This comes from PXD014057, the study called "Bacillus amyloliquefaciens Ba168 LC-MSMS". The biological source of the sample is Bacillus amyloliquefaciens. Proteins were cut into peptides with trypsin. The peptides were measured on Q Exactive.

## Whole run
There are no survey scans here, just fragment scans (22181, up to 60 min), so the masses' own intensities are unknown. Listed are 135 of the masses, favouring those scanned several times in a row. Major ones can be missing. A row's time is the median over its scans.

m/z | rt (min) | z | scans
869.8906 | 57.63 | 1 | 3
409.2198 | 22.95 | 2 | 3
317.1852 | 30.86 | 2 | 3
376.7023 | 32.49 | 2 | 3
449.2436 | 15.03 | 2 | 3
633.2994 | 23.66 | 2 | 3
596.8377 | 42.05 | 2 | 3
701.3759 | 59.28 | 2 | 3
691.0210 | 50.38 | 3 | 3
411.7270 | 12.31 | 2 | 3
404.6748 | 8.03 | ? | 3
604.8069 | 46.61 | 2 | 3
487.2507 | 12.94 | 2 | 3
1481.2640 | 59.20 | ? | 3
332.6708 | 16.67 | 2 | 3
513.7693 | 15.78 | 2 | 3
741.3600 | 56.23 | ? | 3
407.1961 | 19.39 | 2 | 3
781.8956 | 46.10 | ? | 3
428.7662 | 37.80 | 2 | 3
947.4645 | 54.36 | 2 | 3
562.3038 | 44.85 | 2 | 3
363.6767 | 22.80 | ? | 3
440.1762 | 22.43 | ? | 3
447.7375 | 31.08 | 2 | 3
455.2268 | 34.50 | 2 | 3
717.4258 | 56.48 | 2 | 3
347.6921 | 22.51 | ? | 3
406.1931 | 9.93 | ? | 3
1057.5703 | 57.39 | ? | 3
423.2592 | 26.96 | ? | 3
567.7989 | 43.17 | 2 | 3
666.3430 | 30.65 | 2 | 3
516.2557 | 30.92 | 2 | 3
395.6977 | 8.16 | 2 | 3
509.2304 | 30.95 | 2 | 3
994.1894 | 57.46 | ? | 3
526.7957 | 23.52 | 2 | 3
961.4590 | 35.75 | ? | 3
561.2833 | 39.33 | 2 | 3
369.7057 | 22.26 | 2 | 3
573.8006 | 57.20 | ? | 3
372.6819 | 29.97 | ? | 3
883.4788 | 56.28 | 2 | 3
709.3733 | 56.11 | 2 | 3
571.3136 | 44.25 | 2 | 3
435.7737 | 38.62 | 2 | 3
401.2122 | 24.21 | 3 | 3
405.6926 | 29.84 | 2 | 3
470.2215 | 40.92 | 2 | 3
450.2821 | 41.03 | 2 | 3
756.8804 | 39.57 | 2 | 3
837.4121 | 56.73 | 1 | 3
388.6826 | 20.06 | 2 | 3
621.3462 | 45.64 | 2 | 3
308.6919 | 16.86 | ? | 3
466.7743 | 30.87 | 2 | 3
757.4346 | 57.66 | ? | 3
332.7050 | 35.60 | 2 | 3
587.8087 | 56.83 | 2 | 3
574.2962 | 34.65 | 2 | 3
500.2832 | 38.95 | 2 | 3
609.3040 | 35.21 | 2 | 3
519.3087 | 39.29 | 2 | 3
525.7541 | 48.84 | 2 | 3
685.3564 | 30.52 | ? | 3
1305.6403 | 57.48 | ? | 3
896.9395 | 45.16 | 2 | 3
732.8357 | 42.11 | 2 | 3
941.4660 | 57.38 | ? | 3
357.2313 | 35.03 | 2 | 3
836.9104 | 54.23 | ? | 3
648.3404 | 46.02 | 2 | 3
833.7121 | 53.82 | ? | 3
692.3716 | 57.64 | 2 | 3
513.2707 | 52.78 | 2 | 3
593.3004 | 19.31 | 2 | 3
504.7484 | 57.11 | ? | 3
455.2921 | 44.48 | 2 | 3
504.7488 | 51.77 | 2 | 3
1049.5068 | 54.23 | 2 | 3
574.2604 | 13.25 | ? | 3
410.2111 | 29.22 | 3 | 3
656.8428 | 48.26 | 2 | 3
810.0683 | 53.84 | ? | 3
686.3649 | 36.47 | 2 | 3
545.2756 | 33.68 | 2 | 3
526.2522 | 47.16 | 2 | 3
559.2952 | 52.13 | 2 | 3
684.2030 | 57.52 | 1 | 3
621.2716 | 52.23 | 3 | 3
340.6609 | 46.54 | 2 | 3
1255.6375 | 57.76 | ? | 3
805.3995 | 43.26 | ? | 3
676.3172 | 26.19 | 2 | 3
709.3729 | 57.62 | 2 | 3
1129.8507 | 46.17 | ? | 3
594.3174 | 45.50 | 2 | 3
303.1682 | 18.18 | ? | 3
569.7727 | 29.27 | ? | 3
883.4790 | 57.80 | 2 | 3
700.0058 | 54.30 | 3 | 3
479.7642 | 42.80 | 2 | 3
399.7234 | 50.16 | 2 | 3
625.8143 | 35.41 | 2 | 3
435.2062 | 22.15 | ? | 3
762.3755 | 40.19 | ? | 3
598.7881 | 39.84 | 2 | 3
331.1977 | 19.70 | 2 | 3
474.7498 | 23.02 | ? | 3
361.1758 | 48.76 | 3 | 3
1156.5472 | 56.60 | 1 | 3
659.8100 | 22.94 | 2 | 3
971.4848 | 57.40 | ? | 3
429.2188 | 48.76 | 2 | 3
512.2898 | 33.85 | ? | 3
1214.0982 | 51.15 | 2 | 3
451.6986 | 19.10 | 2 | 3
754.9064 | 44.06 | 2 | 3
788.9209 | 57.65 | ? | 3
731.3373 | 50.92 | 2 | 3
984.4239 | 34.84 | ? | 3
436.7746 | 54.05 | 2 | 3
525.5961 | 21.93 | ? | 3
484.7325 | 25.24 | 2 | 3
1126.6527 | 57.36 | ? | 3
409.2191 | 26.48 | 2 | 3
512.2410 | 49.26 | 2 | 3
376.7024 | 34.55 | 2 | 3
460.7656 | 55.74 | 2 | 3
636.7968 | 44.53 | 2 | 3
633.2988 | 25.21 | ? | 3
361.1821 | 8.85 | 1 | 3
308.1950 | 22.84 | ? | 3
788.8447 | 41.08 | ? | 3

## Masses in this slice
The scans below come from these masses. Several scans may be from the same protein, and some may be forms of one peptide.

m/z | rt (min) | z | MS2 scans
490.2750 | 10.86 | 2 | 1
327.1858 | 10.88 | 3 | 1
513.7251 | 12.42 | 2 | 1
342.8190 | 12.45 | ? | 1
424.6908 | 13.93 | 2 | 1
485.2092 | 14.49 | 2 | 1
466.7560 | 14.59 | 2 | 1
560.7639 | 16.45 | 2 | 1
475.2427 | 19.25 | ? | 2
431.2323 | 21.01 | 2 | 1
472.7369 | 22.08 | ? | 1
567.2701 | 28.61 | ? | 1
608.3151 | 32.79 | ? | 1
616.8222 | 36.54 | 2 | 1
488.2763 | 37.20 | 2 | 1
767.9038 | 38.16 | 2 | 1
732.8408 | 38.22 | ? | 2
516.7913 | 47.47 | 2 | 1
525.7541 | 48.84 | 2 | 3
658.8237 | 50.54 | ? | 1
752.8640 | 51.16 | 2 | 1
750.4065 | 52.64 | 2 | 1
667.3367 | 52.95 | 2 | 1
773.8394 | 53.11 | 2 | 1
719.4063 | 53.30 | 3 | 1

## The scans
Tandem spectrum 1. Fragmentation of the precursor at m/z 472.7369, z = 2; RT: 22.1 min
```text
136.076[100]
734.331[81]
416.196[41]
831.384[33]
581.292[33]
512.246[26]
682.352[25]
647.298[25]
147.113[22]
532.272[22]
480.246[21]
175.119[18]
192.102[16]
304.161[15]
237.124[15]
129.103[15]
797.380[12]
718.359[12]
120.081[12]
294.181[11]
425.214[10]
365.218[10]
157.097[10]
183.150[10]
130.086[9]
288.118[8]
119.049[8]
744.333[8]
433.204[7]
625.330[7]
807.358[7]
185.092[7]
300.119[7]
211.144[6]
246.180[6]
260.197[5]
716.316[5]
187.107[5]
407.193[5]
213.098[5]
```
Call: LPSDVEER, probability 99%
Annotation:
```text
136.076[100] unassigned
734.331[81] y6
416.196[41] y7^2
831.384[33] y7
581.292[33] unassigned
512.246[26] unassigned
682.352[25] unassigned
647.298[25] y5
147.113[22] unassigned
532.272[22] y4
480.246[21] unassigned
175.119[18] y1
192.102[16] unassigned
304.161[15] y2
237.124[15] unassigned
129.103[15] unassigned
797.380[12] unassigned
718.359[12] unassigned
120.081[12] unassigned
294.181[11] unassigned
425.214[10] unassigned
365.218[10] unassigned
157.097[10] unassigned
183.150[10] a2
130.086[9] unassigned
288.118[8] unassigned
119.049[8] unassigned
744.333[8] unassigned
433.204[7] y3
625.330[7] unassigned
807.358[7] unassigned
185.092[7] unassigned
300.119[7] int(PSD)
211.144[6] b2
246.180[6] unassigned
260.197[5] unassigned
716.316[5] y6-H2O
187.107[5] unassigned
407.193[5] y7-H2O^2
213.098[5] unassigned
```

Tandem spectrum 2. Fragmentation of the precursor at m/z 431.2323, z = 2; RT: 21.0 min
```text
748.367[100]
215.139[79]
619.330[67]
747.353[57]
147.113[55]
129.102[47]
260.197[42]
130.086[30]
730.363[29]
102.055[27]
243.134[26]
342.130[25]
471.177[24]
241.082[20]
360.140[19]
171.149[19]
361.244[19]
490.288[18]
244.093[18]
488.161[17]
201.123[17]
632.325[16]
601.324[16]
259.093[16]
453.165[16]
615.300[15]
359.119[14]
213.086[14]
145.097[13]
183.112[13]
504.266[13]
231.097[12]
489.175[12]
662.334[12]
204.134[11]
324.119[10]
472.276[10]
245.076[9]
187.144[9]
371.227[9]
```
Call: LEEETIK, probability 98%
Annotation:
```text
748.367[100] y6
215.139[79] a2
619.330[67] y5
747.353[57] unassigned
147.113[55] y1
129.102[47] y1-H2O
260.197[42] y2
130.086[30] y1-NH3
730.363[29] y6-H2O
102.055[27] imm. E
243.134[26] b2
342.130[25] int(EET-H2O)
471.177[24] unassigned
241.082[20] int(EE-H2O)
360.140[19] int(EET)
171.149[19] unassigned
361.244[19] y3
490.288[18] y4
244.093[18] unassigned
488.161[17] unassigned
201.123[17] unassigned
632.325[16] unassigned
601.324[16] y5-H2O
259.093[16] int(EE)
453.165[16] unassigned
615.300[15] unassigned
359.119[14] unassigned
213.086[14] int(ET-H2O)
145.097[13] unassigned
183.112[13] unassigned
504.266[13] unassigned
231.097[12] int(ET)
489.175[12] unassigned
662.334[12] unassigned
204.134[11] unassigned
324.119[10] unassigned
472.276[10] y4-H2O
245.076[9] unassigned
187.144[9] unassigned
371.227[9] unassigned
```

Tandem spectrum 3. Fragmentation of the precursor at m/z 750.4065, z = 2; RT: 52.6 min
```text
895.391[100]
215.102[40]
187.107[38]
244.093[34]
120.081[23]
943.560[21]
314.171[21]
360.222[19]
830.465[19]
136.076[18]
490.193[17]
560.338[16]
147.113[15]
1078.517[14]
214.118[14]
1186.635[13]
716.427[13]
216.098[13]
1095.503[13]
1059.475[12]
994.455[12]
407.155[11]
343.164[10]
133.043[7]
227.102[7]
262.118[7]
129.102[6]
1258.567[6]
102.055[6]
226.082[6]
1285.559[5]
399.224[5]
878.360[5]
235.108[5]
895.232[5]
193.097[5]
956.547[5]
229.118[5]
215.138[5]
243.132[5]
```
Call: DVVNELNGVTVNVK, probability 99%
Annotation:
```text
895.391[100] unassigned
215.102[40] b2
187.107[38] a2
244.093[34] unassigned
120.081[23] unassigned
943.560[21] y9
314.171[21] b3
360.222[19] y3
830.465[19] y8
136.076[18] unassigned
490.193[17] unassigned
560.338[16] y5
147.113[15] y1
1078.517[14] unassigned
214.118[14] unassigned
1186.635[13] y11
716.427[13] y7
216.098[13] unassigned
1095.503[13] unassigned
1059.475[12] unassigned
994.455[12] unassigned
407.155[11] unassigned
343.164[10] unassigned
133.043[7] unassigned
227.102[7] unassigned
262.118[7] unassigned
129.102[6] y1-H2O
1258.567[6] unassigned
102.055[6] imm. E
226.082[6] unassigned
1285.559[5] unassigned
399.224[5] unassigned
878.360[5] unassigned
235.108[5] unassigned
895.232[5] unassigned
193.097[5] unassigned
956.547[5] unassigned
229.118[5] unassigned
215.138[5] unassigned
243.132[5] unassigned
```
Probably mixed in: NEYTVPFVC[+57.0215]GC[+57.0215]R [z=2] - b2 244.093, b3 407.155, y7 895.391, y8 994.455, y9 1095.503, y10 1258.567

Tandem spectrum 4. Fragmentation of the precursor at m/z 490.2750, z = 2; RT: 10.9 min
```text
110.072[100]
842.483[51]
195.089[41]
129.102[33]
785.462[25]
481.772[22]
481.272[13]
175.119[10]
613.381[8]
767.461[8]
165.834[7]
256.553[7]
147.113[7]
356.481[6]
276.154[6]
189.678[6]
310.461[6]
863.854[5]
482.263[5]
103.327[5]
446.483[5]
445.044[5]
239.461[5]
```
Call: HGTANKPVR, probability 98%
Annotation:
```text
110.072[100] imm. H
842.483[51] y8
195.089[41] b2
129.102[33] unassigned
785.462[25] y7
481.772[22] unassigned
481.272[13] prec-H2O^2
175.119[10] y1
613.381[8] y5
767.461[8] y7-H2O
165.834[7] unassigned
256.553[7] unassigned
147.113[7] unassigned
356.481[6] unassigned
276.154[6] unassigned
189.678[6] unassigned
310.461[6] unassigned
863.854[5] unassigned
482.263[5] unassigned
103.327[5] unassigned
446.483[5] unassigned
445.044[5] unassigned
239.461[5] unassigned
```

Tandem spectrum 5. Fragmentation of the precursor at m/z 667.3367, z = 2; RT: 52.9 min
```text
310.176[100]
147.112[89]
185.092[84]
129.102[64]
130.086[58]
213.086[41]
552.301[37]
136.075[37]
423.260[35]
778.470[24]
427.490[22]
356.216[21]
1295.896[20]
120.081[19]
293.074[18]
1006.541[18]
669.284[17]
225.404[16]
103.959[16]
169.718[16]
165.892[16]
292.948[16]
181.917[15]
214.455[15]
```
Call: DPDNNLIEIYK, probability 99%
Annotation:
```text
310.176[100] y2
147.112[89] y1
185.092[84] a2
129.102[64] y1-H2O
130.086[58] y1-NH3
213.086[41] b2
552.301[37] y4
136.075[37] imm. Y
423.260[35] y3
778.470[24] y6
427.490[22] unassigned
356.216[21] int(LIE)
1295.896[20] unassigned
120.081[19] unassigned
293.074[18] unassigned
1006.541[18] unassigned
669.284[17] b6
225.404[16] unassigned
103.959[16] unassigned
169.718[16] unassigned
165.892[16] unassigned
292.948[16] unassigned
181.917[15] unassigned
214.455[15] unassigned
```

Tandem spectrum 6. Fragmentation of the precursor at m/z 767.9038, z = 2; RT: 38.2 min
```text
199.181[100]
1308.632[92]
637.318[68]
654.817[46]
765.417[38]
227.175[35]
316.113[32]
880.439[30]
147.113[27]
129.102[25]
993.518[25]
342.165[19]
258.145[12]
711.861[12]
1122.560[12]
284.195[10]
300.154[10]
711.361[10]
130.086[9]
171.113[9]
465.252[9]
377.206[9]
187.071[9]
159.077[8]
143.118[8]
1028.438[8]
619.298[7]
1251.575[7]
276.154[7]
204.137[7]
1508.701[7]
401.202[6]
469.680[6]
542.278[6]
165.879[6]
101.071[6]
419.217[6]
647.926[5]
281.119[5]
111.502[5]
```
Call: IIGEEIDKPYTEK, probability 99%
Annotation:
```text
199.181[100] a2
1308.632[92] y11
637.318[68] y5
654.817[46] y11^2
765.417[38] y6
227.175[35] b2
316.113[32] int(GEE)
880.439[30] y7
147.113[27] y1
129.102[25] y1-H2O
993.518[25] y8
342.165[19] unassigned
258.145[12] y2-H2O
711.861[12] y12^2+i
1122.560[12] y9
284.195[10] b3
300.154[10] int(IGE)
711.361[10] y12^2
130.086[9] y1-NH3
171.113[9] int(IG)
465.252[9] unassigned
377.206[9] y3
187.071[9] int(GE)
159.077[8] int(GE-CO)
143.118[8] int(IG-CO)
1028.438[8] unassigned
619.298[7] y5-H2O
1251.575[7] unassigned
276.154[7] y2
204.137[7] unassigned
1508.701[7] unassigned
401.202[6] unassigned
469.680[6] unassigned
542.278[6] b5
165.879[6] unassigned
101.071[6] unassigned
419.217[6] unassigned
647.926[5] unassigned
281.119[5] unassigned
111.502[5] unassigned
```

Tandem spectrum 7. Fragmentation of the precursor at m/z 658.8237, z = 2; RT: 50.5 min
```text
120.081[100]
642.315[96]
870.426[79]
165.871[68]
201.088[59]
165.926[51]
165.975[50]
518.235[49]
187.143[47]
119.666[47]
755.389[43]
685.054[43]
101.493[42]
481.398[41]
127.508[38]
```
Call: EAFVDIGAMHAR, probability 90%
Annotation:
```text
120.081[100] imm. F
642.315[96] y6
870.426[79] y8
165.871[68] unassigned
201.088[59] b2
165.926[51] unassigned
165.975[50] unassigned
518.235[49] unassigned
187.143[47] unassigned
119.666[47] unassigned
755.389[43] y7
685.054[43] unassigned
101.493[42] unassigned
481.398[41] unassigned
127.508[38] unassigned
```

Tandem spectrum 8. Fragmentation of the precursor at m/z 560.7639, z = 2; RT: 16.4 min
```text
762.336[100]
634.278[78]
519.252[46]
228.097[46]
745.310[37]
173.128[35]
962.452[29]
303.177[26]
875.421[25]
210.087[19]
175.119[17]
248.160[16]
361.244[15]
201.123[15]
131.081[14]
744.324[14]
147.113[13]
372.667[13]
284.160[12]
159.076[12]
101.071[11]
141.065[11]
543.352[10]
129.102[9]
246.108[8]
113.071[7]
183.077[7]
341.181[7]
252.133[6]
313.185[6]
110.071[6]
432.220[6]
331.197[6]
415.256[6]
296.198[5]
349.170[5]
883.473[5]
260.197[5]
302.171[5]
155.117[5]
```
Call: GTSLQDSEQR, probability 99%
Annotation:
```text
762.336[100] y6
634.278[78] y5
519.252[46] y4
228.097[46] b3-H2O
745.310[37] y6-NH3
173.128[35] int(SL-CO)
962.452[29] y8
303.177[26] y2
875.421[25] y7
210.087[19] unassigned
175.119[17] y1
248.160[16] unassigned
361.244[15] unassigned
201.123[15] int(SL)
131.081[14] a2
744.324[14] y6-H2O
147.113[13] unassigned
372.667[13] y6-H2O^2
284.160[12] int(TSL-H2O)
159.076[12] b2
101.071[11] imm. Q
141.065[11] b2-H2O
543.352[10] unassigned
129.102[9] unassigned
246.108[8] b3
113.071[7] unassigned
183.077[7] unassigned
341.181[7] b4-H2O
252.133[6] unassigned
313.185[6] unassigned
110.071[6] unassigned
432.220[6] y3
331.197[6] unassigned
415.256[6] unassigned
296.198[5] unassigned
349.170[5] unassigned
883.473[5] unassigned
260.197[5] unassigned
302.171[5] int(TSL)
155.117[5] unassigned
```

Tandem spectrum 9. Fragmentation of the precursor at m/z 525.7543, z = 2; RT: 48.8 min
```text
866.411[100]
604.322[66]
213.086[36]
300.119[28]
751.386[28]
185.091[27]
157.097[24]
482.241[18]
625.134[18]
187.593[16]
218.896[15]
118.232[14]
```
Call: SPDFGQFPR, probability 99%
Annotation:
```text
866.411[100] y7
604.322[66] y5
213.086[36] int(PD)
300.119[28] b3
751.386[28] y6
185.091[27] b2
157.097[24] a2
482.241[18] y8^2
625.134[18] unassigned
187.593[16] unassigned
218.896[15] unassigned
118.232[14] unassigned
```

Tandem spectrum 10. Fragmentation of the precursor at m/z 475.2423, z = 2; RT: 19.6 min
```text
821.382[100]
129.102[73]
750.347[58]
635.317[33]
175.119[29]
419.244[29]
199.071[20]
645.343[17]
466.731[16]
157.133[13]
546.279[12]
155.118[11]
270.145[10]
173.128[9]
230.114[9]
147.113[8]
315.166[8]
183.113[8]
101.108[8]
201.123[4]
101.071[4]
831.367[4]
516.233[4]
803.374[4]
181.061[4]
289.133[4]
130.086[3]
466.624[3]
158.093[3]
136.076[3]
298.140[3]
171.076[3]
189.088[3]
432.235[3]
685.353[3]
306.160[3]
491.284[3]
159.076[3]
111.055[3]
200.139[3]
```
Call: KADTDLMR, probability 99%
Annotation:
```text
821.382[100] y7
129.102[73] unassigned
750.347[58] y6
635.317[33] y5
175.119[29] y1
419.244[29] y3
199.071[20] unassigned
645.343[17] unassigned
466.731[16] prec-NH3^2
157.133[13] unassigned
546.279[12] unassigned
155.118[11] unassigned
270.145[10] unassigned
173.128[9] unassigned
230.114[9] unassigned
147.113[8] unassigned
315.166[8] b3
183.113[8] b2-NH3
101.108[8] a1
201.123[4] unassigned
101.071[4] unassigned
831.367[4] unassigned
516.233[4] unassigned
803.374[4] y7-H2O
181.061[4] unassigned
289.133[4] y2-NH3
130.086[3] unassigned
466.624[3] unassigned
158.093[3] y1-NH3
136.076[3] unassigned
298.140[3] b3-NH3
171.076[3] unassigned
189.088[3] unassigned
432.235[3] unassigned
685.353[3] unassigned
306.160[3] y2
491.284[3] unassigned
159.076[3] unassigned
111.055[3] unassigned
200.139[3] b2
```

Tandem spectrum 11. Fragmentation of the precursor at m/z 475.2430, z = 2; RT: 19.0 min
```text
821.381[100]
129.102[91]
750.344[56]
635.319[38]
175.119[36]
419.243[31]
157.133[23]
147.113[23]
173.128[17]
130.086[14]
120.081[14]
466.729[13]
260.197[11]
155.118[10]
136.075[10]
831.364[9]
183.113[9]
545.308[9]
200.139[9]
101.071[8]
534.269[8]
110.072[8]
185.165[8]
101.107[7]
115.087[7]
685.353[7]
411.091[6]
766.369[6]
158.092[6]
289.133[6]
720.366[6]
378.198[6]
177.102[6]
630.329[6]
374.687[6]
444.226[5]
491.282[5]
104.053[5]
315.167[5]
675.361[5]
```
Same precursor as scan 10. Recurring here: that scan's b2, b3, y1, y3, y5, y6 and y7.
Call: KADTDLMR, probability 99%
Annotation:
```text
821.381[100] y7
129.102[91] unassigned
750.344[56] y6
635.319[38] y5
175.119[36] y1
419.243[31] y3
157.133[23] unassigned
147.113[23] unassigned
173.128[17] unassigned
130.086[14] unassigned
120.081[14] unassigned
466.729[13] prec-NH3^2
260.197[11] unassigned
155.118[10] unassigned
136.075[10] unassigned
831.364[9] unassigned
183.113[9] b2-NH3
545.308[9] unassigned
200.139[9] b2
101.071[8] unassigned
534.269[8] y4
110.072[8] unassigned
185.165[8] unassigned
101.107[7] a1
115.087[7] unassigned
685.353[7] unassigned
411.091[6] unassigned
766.369[6] unassigned
158.092[6] y1-NH3
289.133[6] y2-NH3
720.366[6] unassigned
378.198[6] unassigned
177.102[6] unassigned
630.329[6] unassigned
374.687[6] unassigned
444.226[5] unassigned
491.282[5] unassigned
104.053[5] imm. M
315.167[5] b3
675.361[5] unassigned
```

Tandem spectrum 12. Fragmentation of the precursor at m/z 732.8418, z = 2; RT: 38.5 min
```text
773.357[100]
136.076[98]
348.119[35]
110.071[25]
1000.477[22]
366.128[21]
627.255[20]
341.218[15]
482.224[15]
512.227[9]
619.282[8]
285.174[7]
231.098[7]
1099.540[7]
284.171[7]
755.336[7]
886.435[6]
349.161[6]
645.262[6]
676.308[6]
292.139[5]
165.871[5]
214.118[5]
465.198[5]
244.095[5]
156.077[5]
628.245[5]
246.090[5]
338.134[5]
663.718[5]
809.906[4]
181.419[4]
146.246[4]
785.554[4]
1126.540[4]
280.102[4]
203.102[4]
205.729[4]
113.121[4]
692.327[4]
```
Call: DSYVNIPGHGYDK, probability 99%
Annotation:
```text
773.357[100] y7
136.076[98] imm. Y
348.119[35] b3-H2O
110.071[25] imm. H
1000.477[22] y9
366.128[21] b3
627.255[20] int(PGHGYD)
341.218[15] unassigned
482.224[15] y4
512.227[9] b10-NH3^2
619.282[8] y5
285.174[7] unassigned
231.098[7] unassigned
1099.540[7] y10
284.171[7] unassigned
755.336[7] y7-H2O
886.435[6] y8
349.161[6] int(PGHG)
645.262[6] unassigned
676.308[6] y6
292.139[5] int(PGH)
165.871[5] unassigned
214.118[5] int(VN)
465.198[5] b4
244.095[5] unassigned
156.077[5] unassigned
628.245[5] unassigned
246.090[5] unassigned
338.134[5] a3
663.718[5] unassigned
809.906[4] unassigned
181.419[4] unassigned
146.246[4] unassigned
785.554[4] unassigned
1126.540[4] unassigned
280.102[4] unassigned
203.102[4] unassigned
205.729[4] unassigned
113.121[4] unassigned
692.327[4] b6
```

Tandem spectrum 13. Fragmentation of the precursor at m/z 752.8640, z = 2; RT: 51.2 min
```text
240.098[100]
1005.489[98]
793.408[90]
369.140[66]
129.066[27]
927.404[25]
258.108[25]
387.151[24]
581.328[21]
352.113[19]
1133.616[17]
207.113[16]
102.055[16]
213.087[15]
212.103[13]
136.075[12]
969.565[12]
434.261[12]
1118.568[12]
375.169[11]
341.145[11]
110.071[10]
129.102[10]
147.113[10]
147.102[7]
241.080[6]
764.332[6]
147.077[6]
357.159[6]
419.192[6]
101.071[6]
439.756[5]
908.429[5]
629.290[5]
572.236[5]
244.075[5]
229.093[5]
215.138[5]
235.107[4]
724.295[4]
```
Call: EQELPDPDFSTVK, probability 99%
Annotation:
```text
240.098[100] b2-H2O
1005.489[98] y9
793.408[90] y7
369.140[66] b3-H2O
129.066[27] unassigned
927.404[25] unassigned
258.108[25] b2
387.151[24] b3
581.328[21] y5
352.113[19] unassigned
1133.616[17] unassigned
207.113[16] int(FS-CO)
102.055[16] a1
213.087[15] int(PD)
212.103[13] unassigned
136.075[12] unassigned
969.565[12] unassigned
434.261[12] y4
1118.568[12] y10
375.169[11] unassigned
341.145[11] unassigned
110.071[10] unassigned
129.102[10] y1-H2O
147.113[10] y1
147.102[7] unassigned
241.080[6] b2-NH3
764.332[6] unassigned
147.077[6] unassigned
357.159[6] unassigned
419.192[6] unassigned
101.071[6] imm. Q
439.756[5] unassigned
908.429[5] y8
629.290[5] unassigned
572.236[5] int(PDPDF)
244.075[5] unassigned
229.093[5] unassigned
215.138[5] unassigned
235.107[4] int(FS)
724.295[4] unassigned
```

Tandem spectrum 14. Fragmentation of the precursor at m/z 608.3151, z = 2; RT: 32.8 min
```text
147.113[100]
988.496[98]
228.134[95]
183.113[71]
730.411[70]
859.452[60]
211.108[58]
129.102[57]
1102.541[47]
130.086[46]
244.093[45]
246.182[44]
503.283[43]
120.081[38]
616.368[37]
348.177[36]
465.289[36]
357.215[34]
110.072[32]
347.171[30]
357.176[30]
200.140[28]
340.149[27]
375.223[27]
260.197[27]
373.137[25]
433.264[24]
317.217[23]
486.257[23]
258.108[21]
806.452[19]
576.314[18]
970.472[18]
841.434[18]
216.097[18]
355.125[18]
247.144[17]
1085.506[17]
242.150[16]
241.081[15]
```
Call: LNEENLQEVK, probability 99%
Annotation:
```text
147.113[100] y1
988.496[98] y8
228.134[95] b2
183.113[71] unassigned
730.411[70] y6
859.452[60] y7
211.108[58] b2-NH3
129.102[57] y1-H2O
1102.541[47] y9
130.086[46] y1-NH3
244.093[45] int(NE)
246.182[44] y2
503.283[43] y4
120.081[38] unassigned
616.368[37] y5
348.177[36] unassigned
465.289[36] unassigned
357.215[34] y3-H2O
110.072[32] unassigned
347.171[30] unassigned
357.176[30] b3
200.140[28] a2
340.149[27] b3-NH3
375.223[27] y3
260.197[27] unassigned
373.137[25] int(NEE)
433.264[24] unassigned
317.217[23] unassigned
486.257[23] y4-NH3
258.108[21] int(QE)
806.452[19] unassigned
576.314[18] unassigned
970.472[18] unassigned
841.434[18] unassigned
216.097[18] int(NE-CO)
355.125[18] int(NEE-H2O)
247.144[17] unassigned
1085.506[17] y9-NH3
242.150[16] int(LQ)
241.081[15] unassigned
```

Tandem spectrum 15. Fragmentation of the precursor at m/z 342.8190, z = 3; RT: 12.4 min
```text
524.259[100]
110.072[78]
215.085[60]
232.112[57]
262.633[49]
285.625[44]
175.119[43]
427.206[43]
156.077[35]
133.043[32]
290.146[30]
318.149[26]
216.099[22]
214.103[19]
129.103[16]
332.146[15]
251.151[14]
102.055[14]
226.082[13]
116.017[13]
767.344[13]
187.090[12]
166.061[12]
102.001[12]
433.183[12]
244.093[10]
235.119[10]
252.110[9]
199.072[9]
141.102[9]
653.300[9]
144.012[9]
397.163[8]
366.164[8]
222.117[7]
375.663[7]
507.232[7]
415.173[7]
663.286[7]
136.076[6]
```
Call: C[+57.0215]VNEPHDR, probability 99%
Annotation:
```text
524.259[100] y4
110.072[78] imm. H
215.085[60] unassigned
232.112[57] a2
262.633[49] y4^2
285.625[44] unassigned
175.119[43] y1
427.206[43] y3
156.077[35] unassigned
133.043[32] a1
290.146[30] y2
318.149[26] y5-H2O^2
216.099[22] int(NE-CO)
214.103[19] unassigned
129.103[16] unassigned
332.146[15] unassigned
251.151[14] unassigned
102.055[14] imm. E
226.082[13] int(NE-H2O)
116.017[13] unassigned
767.344[13] y6
187.090[12] unassigned
166.061[12] unassigned
102.001[12] unassigned
433.183[12] unassigned
244.093[10] int(NE)
235.119[10] int(PH)
252.110[9] unassigned
199.072[9] unassigned
141.102[9] unassigned
653.300[9] y5
144.012[9] unassigned
397.163[8] unassigned
366.164[8] unassigned
222.117[7] unassigned
375.663[7] y6-NH3^2
507.232[7] y4-NH3
415.173[7] unassigned
663.286[7] unassigned
136.076[6] unassigned
```

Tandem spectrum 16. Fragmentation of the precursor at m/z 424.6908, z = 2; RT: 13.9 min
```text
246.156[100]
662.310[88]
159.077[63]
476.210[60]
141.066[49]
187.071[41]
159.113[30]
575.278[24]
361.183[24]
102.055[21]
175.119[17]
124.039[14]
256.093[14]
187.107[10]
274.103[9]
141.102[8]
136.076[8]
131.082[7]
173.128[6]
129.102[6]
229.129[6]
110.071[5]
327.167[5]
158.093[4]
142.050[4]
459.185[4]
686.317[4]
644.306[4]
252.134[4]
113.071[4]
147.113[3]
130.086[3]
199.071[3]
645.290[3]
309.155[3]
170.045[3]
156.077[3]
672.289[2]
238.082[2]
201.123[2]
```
Call: GESVDDAR, probability 99%
Annotation:
```text
246.156[100] y2
662.310[88] y6
159.077[63] a2
476.210[60] y4
141.066[49] unassigned
187.071[41] b2
159.113[30] int(SV-CO)
575.278[24] y5
361.183[24] y3
102.055[21] imm. E
175.119[17] y1
124.039[14] unassigned
256.093[14] b3-H2O
187.107[10] int(SV)
274.103[9] b3
141.102[8] unassigned
136.076[8] unassigned
131.082[7] unassigned
173.128[6] unassigned
129.102[6] unassigned
229.129[6] y2-NH3
110.071[5] unassigned
327.167[5] unassigned
158.093[4] y1-NH3
142.050[4] unassigned
459.185[4] y4-NH3
686.317[4] unassigned
644.306[4] y6-H2O
252.134[4] unassigned
113.071[4] unassigned
147.113[3] unassigned
130.086[3] unassigned
199.071[3] unassigned
645.290[3] y6-NH3
309.155[3] unassigned
170.045[3] unassigned
156.077[3] unassigned
672.289[2] unassigned
238.082[2] unassigned
201.123[2] unassigned
```

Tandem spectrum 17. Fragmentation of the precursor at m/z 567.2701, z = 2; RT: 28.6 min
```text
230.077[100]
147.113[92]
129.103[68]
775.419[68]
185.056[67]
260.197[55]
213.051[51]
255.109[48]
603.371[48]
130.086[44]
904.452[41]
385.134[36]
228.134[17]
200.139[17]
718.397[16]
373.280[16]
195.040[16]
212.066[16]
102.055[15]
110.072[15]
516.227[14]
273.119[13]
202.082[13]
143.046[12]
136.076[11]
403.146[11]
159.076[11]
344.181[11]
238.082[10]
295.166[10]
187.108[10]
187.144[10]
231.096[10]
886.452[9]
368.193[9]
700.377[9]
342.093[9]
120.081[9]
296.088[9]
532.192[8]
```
Call: DNEGDTEIIK, probability 99%
Annotation:
```text
230.077[100] b2
147.113[92] y1
129.103[68] y1-H2O
775.419[68] y7
185.056[67] unassigned
260.197[55] y2
213.051[51] b2-NH3
255.109[48] unassigned
603.371[48] y5
130.086[44] y1-NH3
904.452[41] unassigned
385.134[36] unassigned
228.134[17] unassigned
200.139[17] unassigned
718.397[16] y6
373.280[16] y3
195.040[16] unassigned
212.066[16] b2-H2O
102.055[15] imm. E
110.072[15] unassigned
516.227[14] unassigned
273.119[13] unassigned
202.082[13] a2
143.046[12] unassigned
136.076[11] unassigned
403.146[11] int(EGDT)
159.076[11] unassigned
344.181[11] int(TEI)
238.082[10] unassigned
295.166[10] unassigned
187.108[10] unassigned
187.144[10] unassigned
231.096[10] int(TE)
886.452[9] y8-H2O
368.193[9] unassigned
700.377[9] unassigned
342.093[9] b3-NH3
120.081[9] unassigned
296.088[9] unassigned
532.192[8] unassigned
```

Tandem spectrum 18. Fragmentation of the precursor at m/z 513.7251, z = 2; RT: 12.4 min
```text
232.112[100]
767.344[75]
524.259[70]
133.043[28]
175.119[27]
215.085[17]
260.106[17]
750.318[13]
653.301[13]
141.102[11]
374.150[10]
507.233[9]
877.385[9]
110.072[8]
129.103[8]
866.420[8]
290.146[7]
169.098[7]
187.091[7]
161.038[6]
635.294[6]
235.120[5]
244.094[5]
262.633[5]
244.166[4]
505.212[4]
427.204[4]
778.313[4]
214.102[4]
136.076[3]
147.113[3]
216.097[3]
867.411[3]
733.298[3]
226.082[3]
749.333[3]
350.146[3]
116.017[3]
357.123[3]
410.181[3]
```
The same neutral mass as scan 15, at another charge and at about the same time. Recurring here: that scan's y1, y2, y3, y4, y4^2, y5 and y6.
Call: C[+57.0215]VNEPHDR, probability 99%
Annotation:
```text
232.112[100] a2
767.344[75] y6
524.259[70] y4
133.043[28] a1
175.119[27] y1
215.085[17] unassigned
260.106[17] b2
750.318[13] y6-NH3
653.301[13] y5
141.102[11] unassigned
374.150[10] b3
507.233[9] y4-NH3
877.385[9] unassigned
110.072[8] imm. H
129.103[8] unassigned
866.420[8] y7
290.146[7] y2
169.098[7] unassigned
187.091[7] unassigned
161.038[6] unassigned
635.294[6] y5-H2O
235.120[5] int(PH)
244.094[5] int(NE)
262.633[5] y4^2
244.166[4] unassigned
505.212[4] prec-NH3^2
427.204[4] y3
778.313[4] unassigned
214.102[4] unassigned
136.076[3] unassigned
147.113[3] unassigned
216.097[3] int(NE-CO)
867.411[3] unassigned
733.298[3] unassigned
226.082[3] int(NE-H2O)
749.333[3] y6-H2O
350.146[3] int(PHD)
116.017[3] unassigned
357.123[3] b3-NH3
410.181[3] y3-NH3
```

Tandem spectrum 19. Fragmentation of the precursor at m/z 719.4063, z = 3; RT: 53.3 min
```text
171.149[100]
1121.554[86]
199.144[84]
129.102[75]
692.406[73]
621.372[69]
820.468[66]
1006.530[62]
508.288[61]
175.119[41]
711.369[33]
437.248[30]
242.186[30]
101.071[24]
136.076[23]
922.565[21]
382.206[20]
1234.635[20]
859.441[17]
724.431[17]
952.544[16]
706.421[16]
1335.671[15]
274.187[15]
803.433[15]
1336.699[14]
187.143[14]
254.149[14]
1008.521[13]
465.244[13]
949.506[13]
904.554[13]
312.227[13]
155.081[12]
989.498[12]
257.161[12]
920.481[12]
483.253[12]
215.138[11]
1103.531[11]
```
Call: VVLKPGVQTLDGEQALAYVR, probability 99%
Annotation:
```text
171.149[100] a2
1121.554[86] y10
199.144[84] b2
129.102[75] unassigned
692.406[73] y6
621.372[69] y5
820.468[66] y7
1006.530[62] y9
508.288[61] y4
175.119[41] y1
711.369[33] unassigned
437.248[30] y3
242.186[30] int(LK)
101.071[24] imm. Q
136.076[23] imm. Y
922.565[21] b9
382.206[20] int(PGVQ)
1234.635[20] y11
859.441[17] unassigned
724.431[17] unassigned
952.544[16] unassigned
706.421[16] unassigned
1335.671[15] y12
274.187[15] y2
803.433[15] y7-NH3
1336.699[14] unassigned
187.143[14] int(TL-CO)
254.149[14] int(PGV)
1008.521[13] unassigned
465.244[13] unassigned
949.506[13] y8
904.554[13] b9-H2O
312.227[13] b3
155.081[12] int(PG)
989.498[12] y9-NH3
257.161[12] y2-NH3
920.481[12] unassigned
483.253[12] int(PGVQT)
215.138[11] int(TL)
1103.531[11] y10-H2O
```

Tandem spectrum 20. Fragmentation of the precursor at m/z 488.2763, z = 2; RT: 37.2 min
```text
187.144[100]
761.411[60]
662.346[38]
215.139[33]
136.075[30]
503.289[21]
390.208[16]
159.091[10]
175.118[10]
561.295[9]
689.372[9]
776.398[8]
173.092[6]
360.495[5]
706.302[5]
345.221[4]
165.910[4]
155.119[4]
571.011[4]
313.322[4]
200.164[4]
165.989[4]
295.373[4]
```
Call: TIVTSELGR, probability 99%
Annotation:
```text
187.144[100] a2
761.411[60] y7
662.346[38] y6
215.139[33] b2
136.075[30] unassigned
503.289[21] unassigned
390.208[16] unassigned
159.091[10] unassigned
175.118[10] y1
561.295[9] y5
689.372[9] unassigned
776.398[8] unassigned
173.092[6] unassigned
360.495[5] unassigned
706.302[5] unassigned
345.221[4] y3
165.910[4] unassigned
155.119[4] unassigned
571.011[4] unassigned
313.322[4] unassigned
200.164[4] unassigned
165.989[4] unassigned
295.373[4] unassigned
```

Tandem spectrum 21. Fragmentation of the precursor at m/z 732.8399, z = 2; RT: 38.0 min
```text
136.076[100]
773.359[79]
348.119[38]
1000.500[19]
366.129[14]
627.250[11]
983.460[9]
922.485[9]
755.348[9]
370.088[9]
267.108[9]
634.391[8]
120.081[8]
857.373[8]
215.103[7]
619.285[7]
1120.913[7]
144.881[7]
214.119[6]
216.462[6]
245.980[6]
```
The same precursor as scan 12. Shared peaks include that scan's b3, y5 and y7.
Call: DSYVNIPGHGYDK, probability 90%
Annotation:
```text
136.076[100] imm. Y
773.359[79] y7
348.119[38] b3-H2O
1000.500[19] unassigned
366.129[14] b3
627.250[11] int(PGHGYD)
983.460[9] b9
922.485[9] unassigned
755.348[9] y7-H2O
370.088[9] unassigned
267.108[9] unassigned
634.391[8] unassigned
120.081[8] unassigned
857.373[8] unassigned
215.103[7] unassigned
619.285[7] y5
1120.913[7] unassigned
144.881[7] unassigned
214.119[6] int(VN)
216.462[6] unassigned
245.980[6] unassigned
```

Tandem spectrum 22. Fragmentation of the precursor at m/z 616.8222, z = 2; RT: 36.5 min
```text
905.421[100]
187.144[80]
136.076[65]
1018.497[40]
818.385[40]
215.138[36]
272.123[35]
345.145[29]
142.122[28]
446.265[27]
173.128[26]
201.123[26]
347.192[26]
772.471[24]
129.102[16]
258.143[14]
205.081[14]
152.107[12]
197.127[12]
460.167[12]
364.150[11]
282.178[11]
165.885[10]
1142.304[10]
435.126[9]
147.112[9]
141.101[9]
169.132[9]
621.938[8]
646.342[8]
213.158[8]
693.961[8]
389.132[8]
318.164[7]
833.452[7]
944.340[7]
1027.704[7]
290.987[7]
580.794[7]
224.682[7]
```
Call: LTISGDEAVAEK, probability 99%
Annotation:
```text
905.421[100] y9
187.144[80] a2
136.076[65] unassigned
1018.497[40] y10
818.385[40] y8
215.138[36] b2
272.123[35] unassigned
345.145[29] unassigned
142.122[28] unassigned
446.265[27] y4
173.128[26] int(IS-CO)
201.123[26] int(IS)
347.192[26] y3
772.471[24] unassigned
129.102[16] y1-H2O
258.143[14] y2-H2O
205.081[14] unassigned
152.107[12] unassigned
197.127[12] b2-H2O
460.167[12] unassigned
364.150[11] unassigned
282.178[11] unassigned
165.885[10] unassigned
1142.304[10] unassigned
435.126[9] unassigned
147.112[9] y1
141.101[9] unassigned
169.132[9] unassigned
621.938[8] unassigned
646.342[8] y6
213.158[8] unassigned
693.961[8] unassigned
389.132[8] int(SGDE)
318.164[7] unassigned
833.452[7] unassigned
944.340[7] unassigned
1027.704[7] unassigned
290.987[7] unassigned
580.794[7] unassigned
224.682[7] unassigned
```

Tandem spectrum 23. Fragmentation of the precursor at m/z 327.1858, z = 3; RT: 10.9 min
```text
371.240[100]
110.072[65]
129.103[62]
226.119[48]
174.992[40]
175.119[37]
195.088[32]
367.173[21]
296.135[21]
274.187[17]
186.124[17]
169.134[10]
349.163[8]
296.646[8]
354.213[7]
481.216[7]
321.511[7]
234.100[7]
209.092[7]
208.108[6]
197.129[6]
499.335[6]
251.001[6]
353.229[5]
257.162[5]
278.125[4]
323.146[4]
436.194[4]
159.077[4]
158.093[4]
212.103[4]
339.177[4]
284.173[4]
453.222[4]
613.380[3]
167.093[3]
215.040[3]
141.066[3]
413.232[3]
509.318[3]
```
Same neutral mass as scan 4, at another charge and at about the same time. Shared peaks include that scan's b2, y1 and y5.
Call: HGTANKPVR, probability 99%
Annotation:
```text
371.240[100] y3
110.072[65] imm. H
129.103[62] unassigned
226.119[48] unassigned
174.992[40] unassigned
175.119[37] y1
195.088[32] b2
367.173[21] b4
296.135[21] b3
274.187[17] y2
186.124[17] y3^2
169.134[10] int(PV-CO)
349.163[8] b4-H2O
296.646[8] b6-NH3^2
354.213[7] y3-NH3
481.216[7] b5
321.511[7] prec-NH3^3
234.100[7] unassigned
209.092[7] unassigned
208.108[6] unassigned
197.129[6] int(PV)
499.335[6] y4
251.001[6] unassigned
353.229[5] y3-H2O
257.162[5] y2-NH3
278.125[4] b3-H2O
323.146[4] unassigned
436.194[4] unassigned
159.077[4] int(GT)
158.093[4] y1-NH3
212.103[4] unassigned
339.177[4] a4
284.173[4] unassigned
453.222[4] a5
613.380[3] y5
167.093[3] a2
215.040[3] unassigned
141.066[3] int(GT-H2O)
413.232[3] y8-NH3^2
509.318[3] unassigned
```

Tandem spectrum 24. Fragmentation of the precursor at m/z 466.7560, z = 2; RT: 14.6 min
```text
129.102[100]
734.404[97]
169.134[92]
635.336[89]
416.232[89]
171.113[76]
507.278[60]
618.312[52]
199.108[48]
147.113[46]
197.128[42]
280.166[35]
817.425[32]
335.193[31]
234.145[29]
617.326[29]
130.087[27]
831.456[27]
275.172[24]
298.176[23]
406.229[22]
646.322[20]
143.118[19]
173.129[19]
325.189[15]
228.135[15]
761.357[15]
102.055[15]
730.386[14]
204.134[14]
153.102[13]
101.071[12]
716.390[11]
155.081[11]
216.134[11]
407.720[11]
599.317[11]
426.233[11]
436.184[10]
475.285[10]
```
Call: TPVQTATSK, probability 99%
Annotation:
```text
129.102[100] y1-H2O
734.404[97] y7
169.134[92] int(PV-CO)
635.336[89] y6
416.232[89] y8^2
171.113[76] a2
507.278[60] y5
618.312[52] y6-NH3
199.108[48] b2
147.113[46] y1
197.128[42] int(PV)
280.166[35] b3-H2O
817.425[32] unassigned
335.193[31] y3
234.145[29] y2
617.326[29] y6-H2O
130.087[27] y1-NH3
831.456[27] y8
275.172[24] unassigned
298.176[23] b3
406.229[22] y4
646.322[20] unassigned
143.118[19] unassigned
173.129[19] unassigned
325.189[15] int(PVQ)
228.135[15] int(VQ)
761.357[15] unassigned
102.055[15] unassigned
730.386[14] unassigned
204.134[14] unassigned
153.102[13] unassigned
101.071[12] imm. Q
716.390[11] y7-H2O
155.081[11] unassigned
216.134[11] y2-H2O
407.720[11] y8-NH3^2
599.317[11] unassigned
426.233[11] b4
436.184[10] unassigned
475.285[10] unassigned
```

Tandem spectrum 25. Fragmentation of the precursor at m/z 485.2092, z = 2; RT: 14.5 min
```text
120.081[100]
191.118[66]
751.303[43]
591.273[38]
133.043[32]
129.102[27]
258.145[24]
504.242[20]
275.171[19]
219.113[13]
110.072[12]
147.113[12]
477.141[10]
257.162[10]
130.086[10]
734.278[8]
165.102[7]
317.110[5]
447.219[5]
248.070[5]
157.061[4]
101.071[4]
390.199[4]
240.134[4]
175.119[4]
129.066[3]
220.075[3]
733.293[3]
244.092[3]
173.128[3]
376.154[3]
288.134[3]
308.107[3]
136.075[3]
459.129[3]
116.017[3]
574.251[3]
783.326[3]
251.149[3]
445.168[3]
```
Call: AFC[+57.0215]SGGDQK, probability 99%
Annotation:
```text
120.081[100] imm. F
191.118[66] a2
751.303[43] y7
591.273[38] y6
133.043[32] imm. C(cam)
129.102[27] y1-H2O
258.145[24] y2-NH3
504.242[20] y5
275.171[19] y2
219.113[13] b2
110.072[12] unassigned
147.113[12] y1
477.141[10] unassigned
257.162[10] y2-H2O
130.086[10] y1-NH3
734.278[8] y7-NH3
165.102[7] unassigned
317.110[5] int(SGGD)
447.219[5] y4
248.070[5] int(C[+57.0215]S)
157.061[4] unassigned
101.071[4] imm. Q
390.199[4] y3
240.134[4] unassigned
175.119[4] unassigned
129.066[3] unassigned
220.075[3] int(C[+57.0215]S-CO)
733.293[3] y7-H2O
244.092[3] int(DQ)
173.128[3] unassigned
376.154[3] y7^2
288.134[3] unassigned
308.107[3] int(FC[+57.0215])
136.075[3] unassigned
459.129[3] unassigned
116.017[3] unassigned
574.251[3] y6-NH3
783.326[3] unassigned
251.149[3] unassigned
445.168[3] unassigned
```

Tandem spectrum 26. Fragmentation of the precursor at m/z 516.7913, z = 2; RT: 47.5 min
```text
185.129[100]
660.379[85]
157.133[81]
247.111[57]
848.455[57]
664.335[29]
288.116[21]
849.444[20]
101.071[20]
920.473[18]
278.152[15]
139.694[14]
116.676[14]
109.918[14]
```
Call: LAALSEAVMK, probability 80%; alternatively something else, probability 20%
Annotation:
```text
185.129[100] b2
660.379[85] unassigned
157.133[81] a2
247.111[57] unassigned
848.455[57] y8
664.335[29] y6
288.116[21] unassigned
849.444[20] unassigned
101.071[20] unassigned
920.473[18] unassigned
278.152[15] y2
139.694[14] unassigned
116.676[14] unassigned
109.918[14] unassigned
```

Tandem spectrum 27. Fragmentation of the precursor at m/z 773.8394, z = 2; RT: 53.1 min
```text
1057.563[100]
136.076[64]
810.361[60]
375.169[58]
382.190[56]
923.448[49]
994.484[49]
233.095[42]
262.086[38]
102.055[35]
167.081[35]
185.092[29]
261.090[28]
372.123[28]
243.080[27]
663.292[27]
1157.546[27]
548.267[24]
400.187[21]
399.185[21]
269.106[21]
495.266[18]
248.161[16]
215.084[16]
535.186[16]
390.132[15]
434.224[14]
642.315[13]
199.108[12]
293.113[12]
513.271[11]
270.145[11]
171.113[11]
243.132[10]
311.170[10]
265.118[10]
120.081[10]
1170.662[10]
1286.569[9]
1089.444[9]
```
Call: EMEYALFDNGETK, probability 99%
Annotation:
```text
1057.563[100] unassigned
136.076[64] imm. Y
810.361[60] y7
375.169[58] unassigned
382.190[56] unassigned
923.448[49] y8
994.484[49] y9
233.095[42] a2
262.086[38] unassigned
102.055[35] a1
167.081[35] unassigned
185.092[29] unassigned
261.090[28] b2
372.123[28] b3-H2O
243.080[27] b2-H2O
663.292[27] y6
1157.546[27] y10
548.267[24] y5
400.187[21] unassigned
399.185[21] unassigned
269.106[21] unassigned
495.266[18] unassigned
248.161[16] y2
215.084[16] unassigned
535.186[16] b4-H2O
390.132[15] b3
434.224[14] y4
642.315[13] unassigned
199.108[12] unassigned
293.113[12] int(EY)
513.271[11] unassigned
270.145[11] unassigned
171.113[11] unassigned
243.132[10] unassigned
311.170[10] unassigned
265.118[10] int(EY-CO)
120.081[10] imm. F
1170.662[10] unassigned
1286.569[9] unassigned
1089.444[9] unassigned
```

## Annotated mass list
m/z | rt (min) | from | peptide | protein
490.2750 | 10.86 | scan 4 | HGTANKPVR | Phosphoglucomutase (A0AAP3YFG9)
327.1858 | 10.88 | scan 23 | HGTANKPVR | Phosphoglucomutase (A0AAP3YFG9)
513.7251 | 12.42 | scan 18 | C[+57.0215]VNEPHDR | VOC domain-containing protein (A0AAP7N8H6)
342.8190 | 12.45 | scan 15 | C[+57.0215]VNEPHDR | VOC domain-containing protein (A0AAP7N8H6)
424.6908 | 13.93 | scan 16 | GESVDDAR | LCP family protein (A0AAP3YCS6)
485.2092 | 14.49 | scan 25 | AFC[+57.0215]SGGDQK | menB
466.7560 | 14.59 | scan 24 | TPVQTATSK | upp
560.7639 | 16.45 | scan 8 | GTSLQDSEQR | Phosphoglucomutase (A0AAP3YFG9)
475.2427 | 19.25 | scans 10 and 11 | KADTDLMR | LCP family protein (A0AAP3YCS6)
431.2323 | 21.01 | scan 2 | LEEETIK | menB
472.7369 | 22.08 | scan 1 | LPSDVEER | upp
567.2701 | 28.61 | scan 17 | DNEGDTEIIK | Electron transfer flavoprotein subunit beta (A0AAP7TAH9)
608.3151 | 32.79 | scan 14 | LNEENLQEVK | LCP family protein (A0AAP3YCS6)
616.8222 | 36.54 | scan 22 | LTISGDEAVAEK | Electron transfer flavoprotein subunit beta (A0AAP7TAH9)
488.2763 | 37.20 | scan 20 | TIVTSELGR | Phosphoglucomutase (A0AAP3YFG9)
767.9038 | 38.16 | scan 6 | IIGEEIDKPYTEK | Phosphoglucomutase (A0AAP3YFG9)
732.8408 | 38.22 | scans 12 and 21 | DSYVNIPGHGYDK | LCP family protein (A0AAP3YCS6)
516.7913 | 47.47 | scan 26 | LAALSEAVMK (uncertain) | Phosphoglucomutase (A0AAP3YFG9), if the peptide is right
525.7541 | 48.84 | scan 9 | SPDFGQFPR | menB
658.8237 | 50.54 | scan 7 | EAFVDIGAMHAR | YwhD family protein (A0AAP3YDB9)
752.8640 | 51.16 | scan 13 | EQELPDPDFSTVK | Phosphoglucomutase (A0AAP3YFG9)
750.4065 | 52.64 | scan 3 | DVVNELNGVTVNVK | LCP family protein (A0AAP3YCS6)
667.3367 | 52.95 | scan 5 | DPDNNLIEIYK | VOC domain-containing protein (A0AAP7N8H6)
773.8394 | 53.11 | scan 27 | EMEYALFDNGETK | VOC domain-containing protein (A0AAP7N8H6)
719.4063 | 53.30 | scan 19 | VVLKPGVQTLDGEQALAYVR | LCP family protein (A0AAP3YCS6)

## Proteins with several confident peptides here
- Scans 1 and 24: 2 peptides of Uracil phosphoribosyltransferase (upp, A0AAP3YDW8). These scans cover residues 57-65 and 118-125 of its 209 residues.
- Scans 2, 9 and 25: 3 peptides of 1,4-dihydroxy-2-naphthoyl-CoA synthase (menB, A0AAP3YDF7). These scans cover residues 69-77, 197-203 and 262-270 of its 272 residues.
- Scans 3, 10, 11, 12, 14, 16, 19 and 21: 6 peptides of LCP family protein (PV946_06000, A0AAP3YCS6). These scans cover residues 88-95, 119-131, 169-182, 198-217, 220-227 and 310-319 of its 328 residues.
- Scans 4, 6, 8, 13, 20 and 23: 5 peptides of Phosphoglucomutase (PV946_11805, A0AAP3YFG9). These scans cover residues 202-214, 238-246, 262-274, 355-363 and 551-560 of its 580 residues. Scan 26 may belong here too.
- Scans 5, 15, 18 and 27: 3 peptides of VOC domain-containing protein (BKP66_00850, A0AAP7N8H6). These scans cover residues 34-46, 97-104 and 116-126 of its 128 residues.
- Scans 17 and 22: 2 peptides of Electron transfer flavoprotein subunit beta (BKP66_11525, A0AAP7TAH9). These scans cover residues 146-167 of its 257 residues.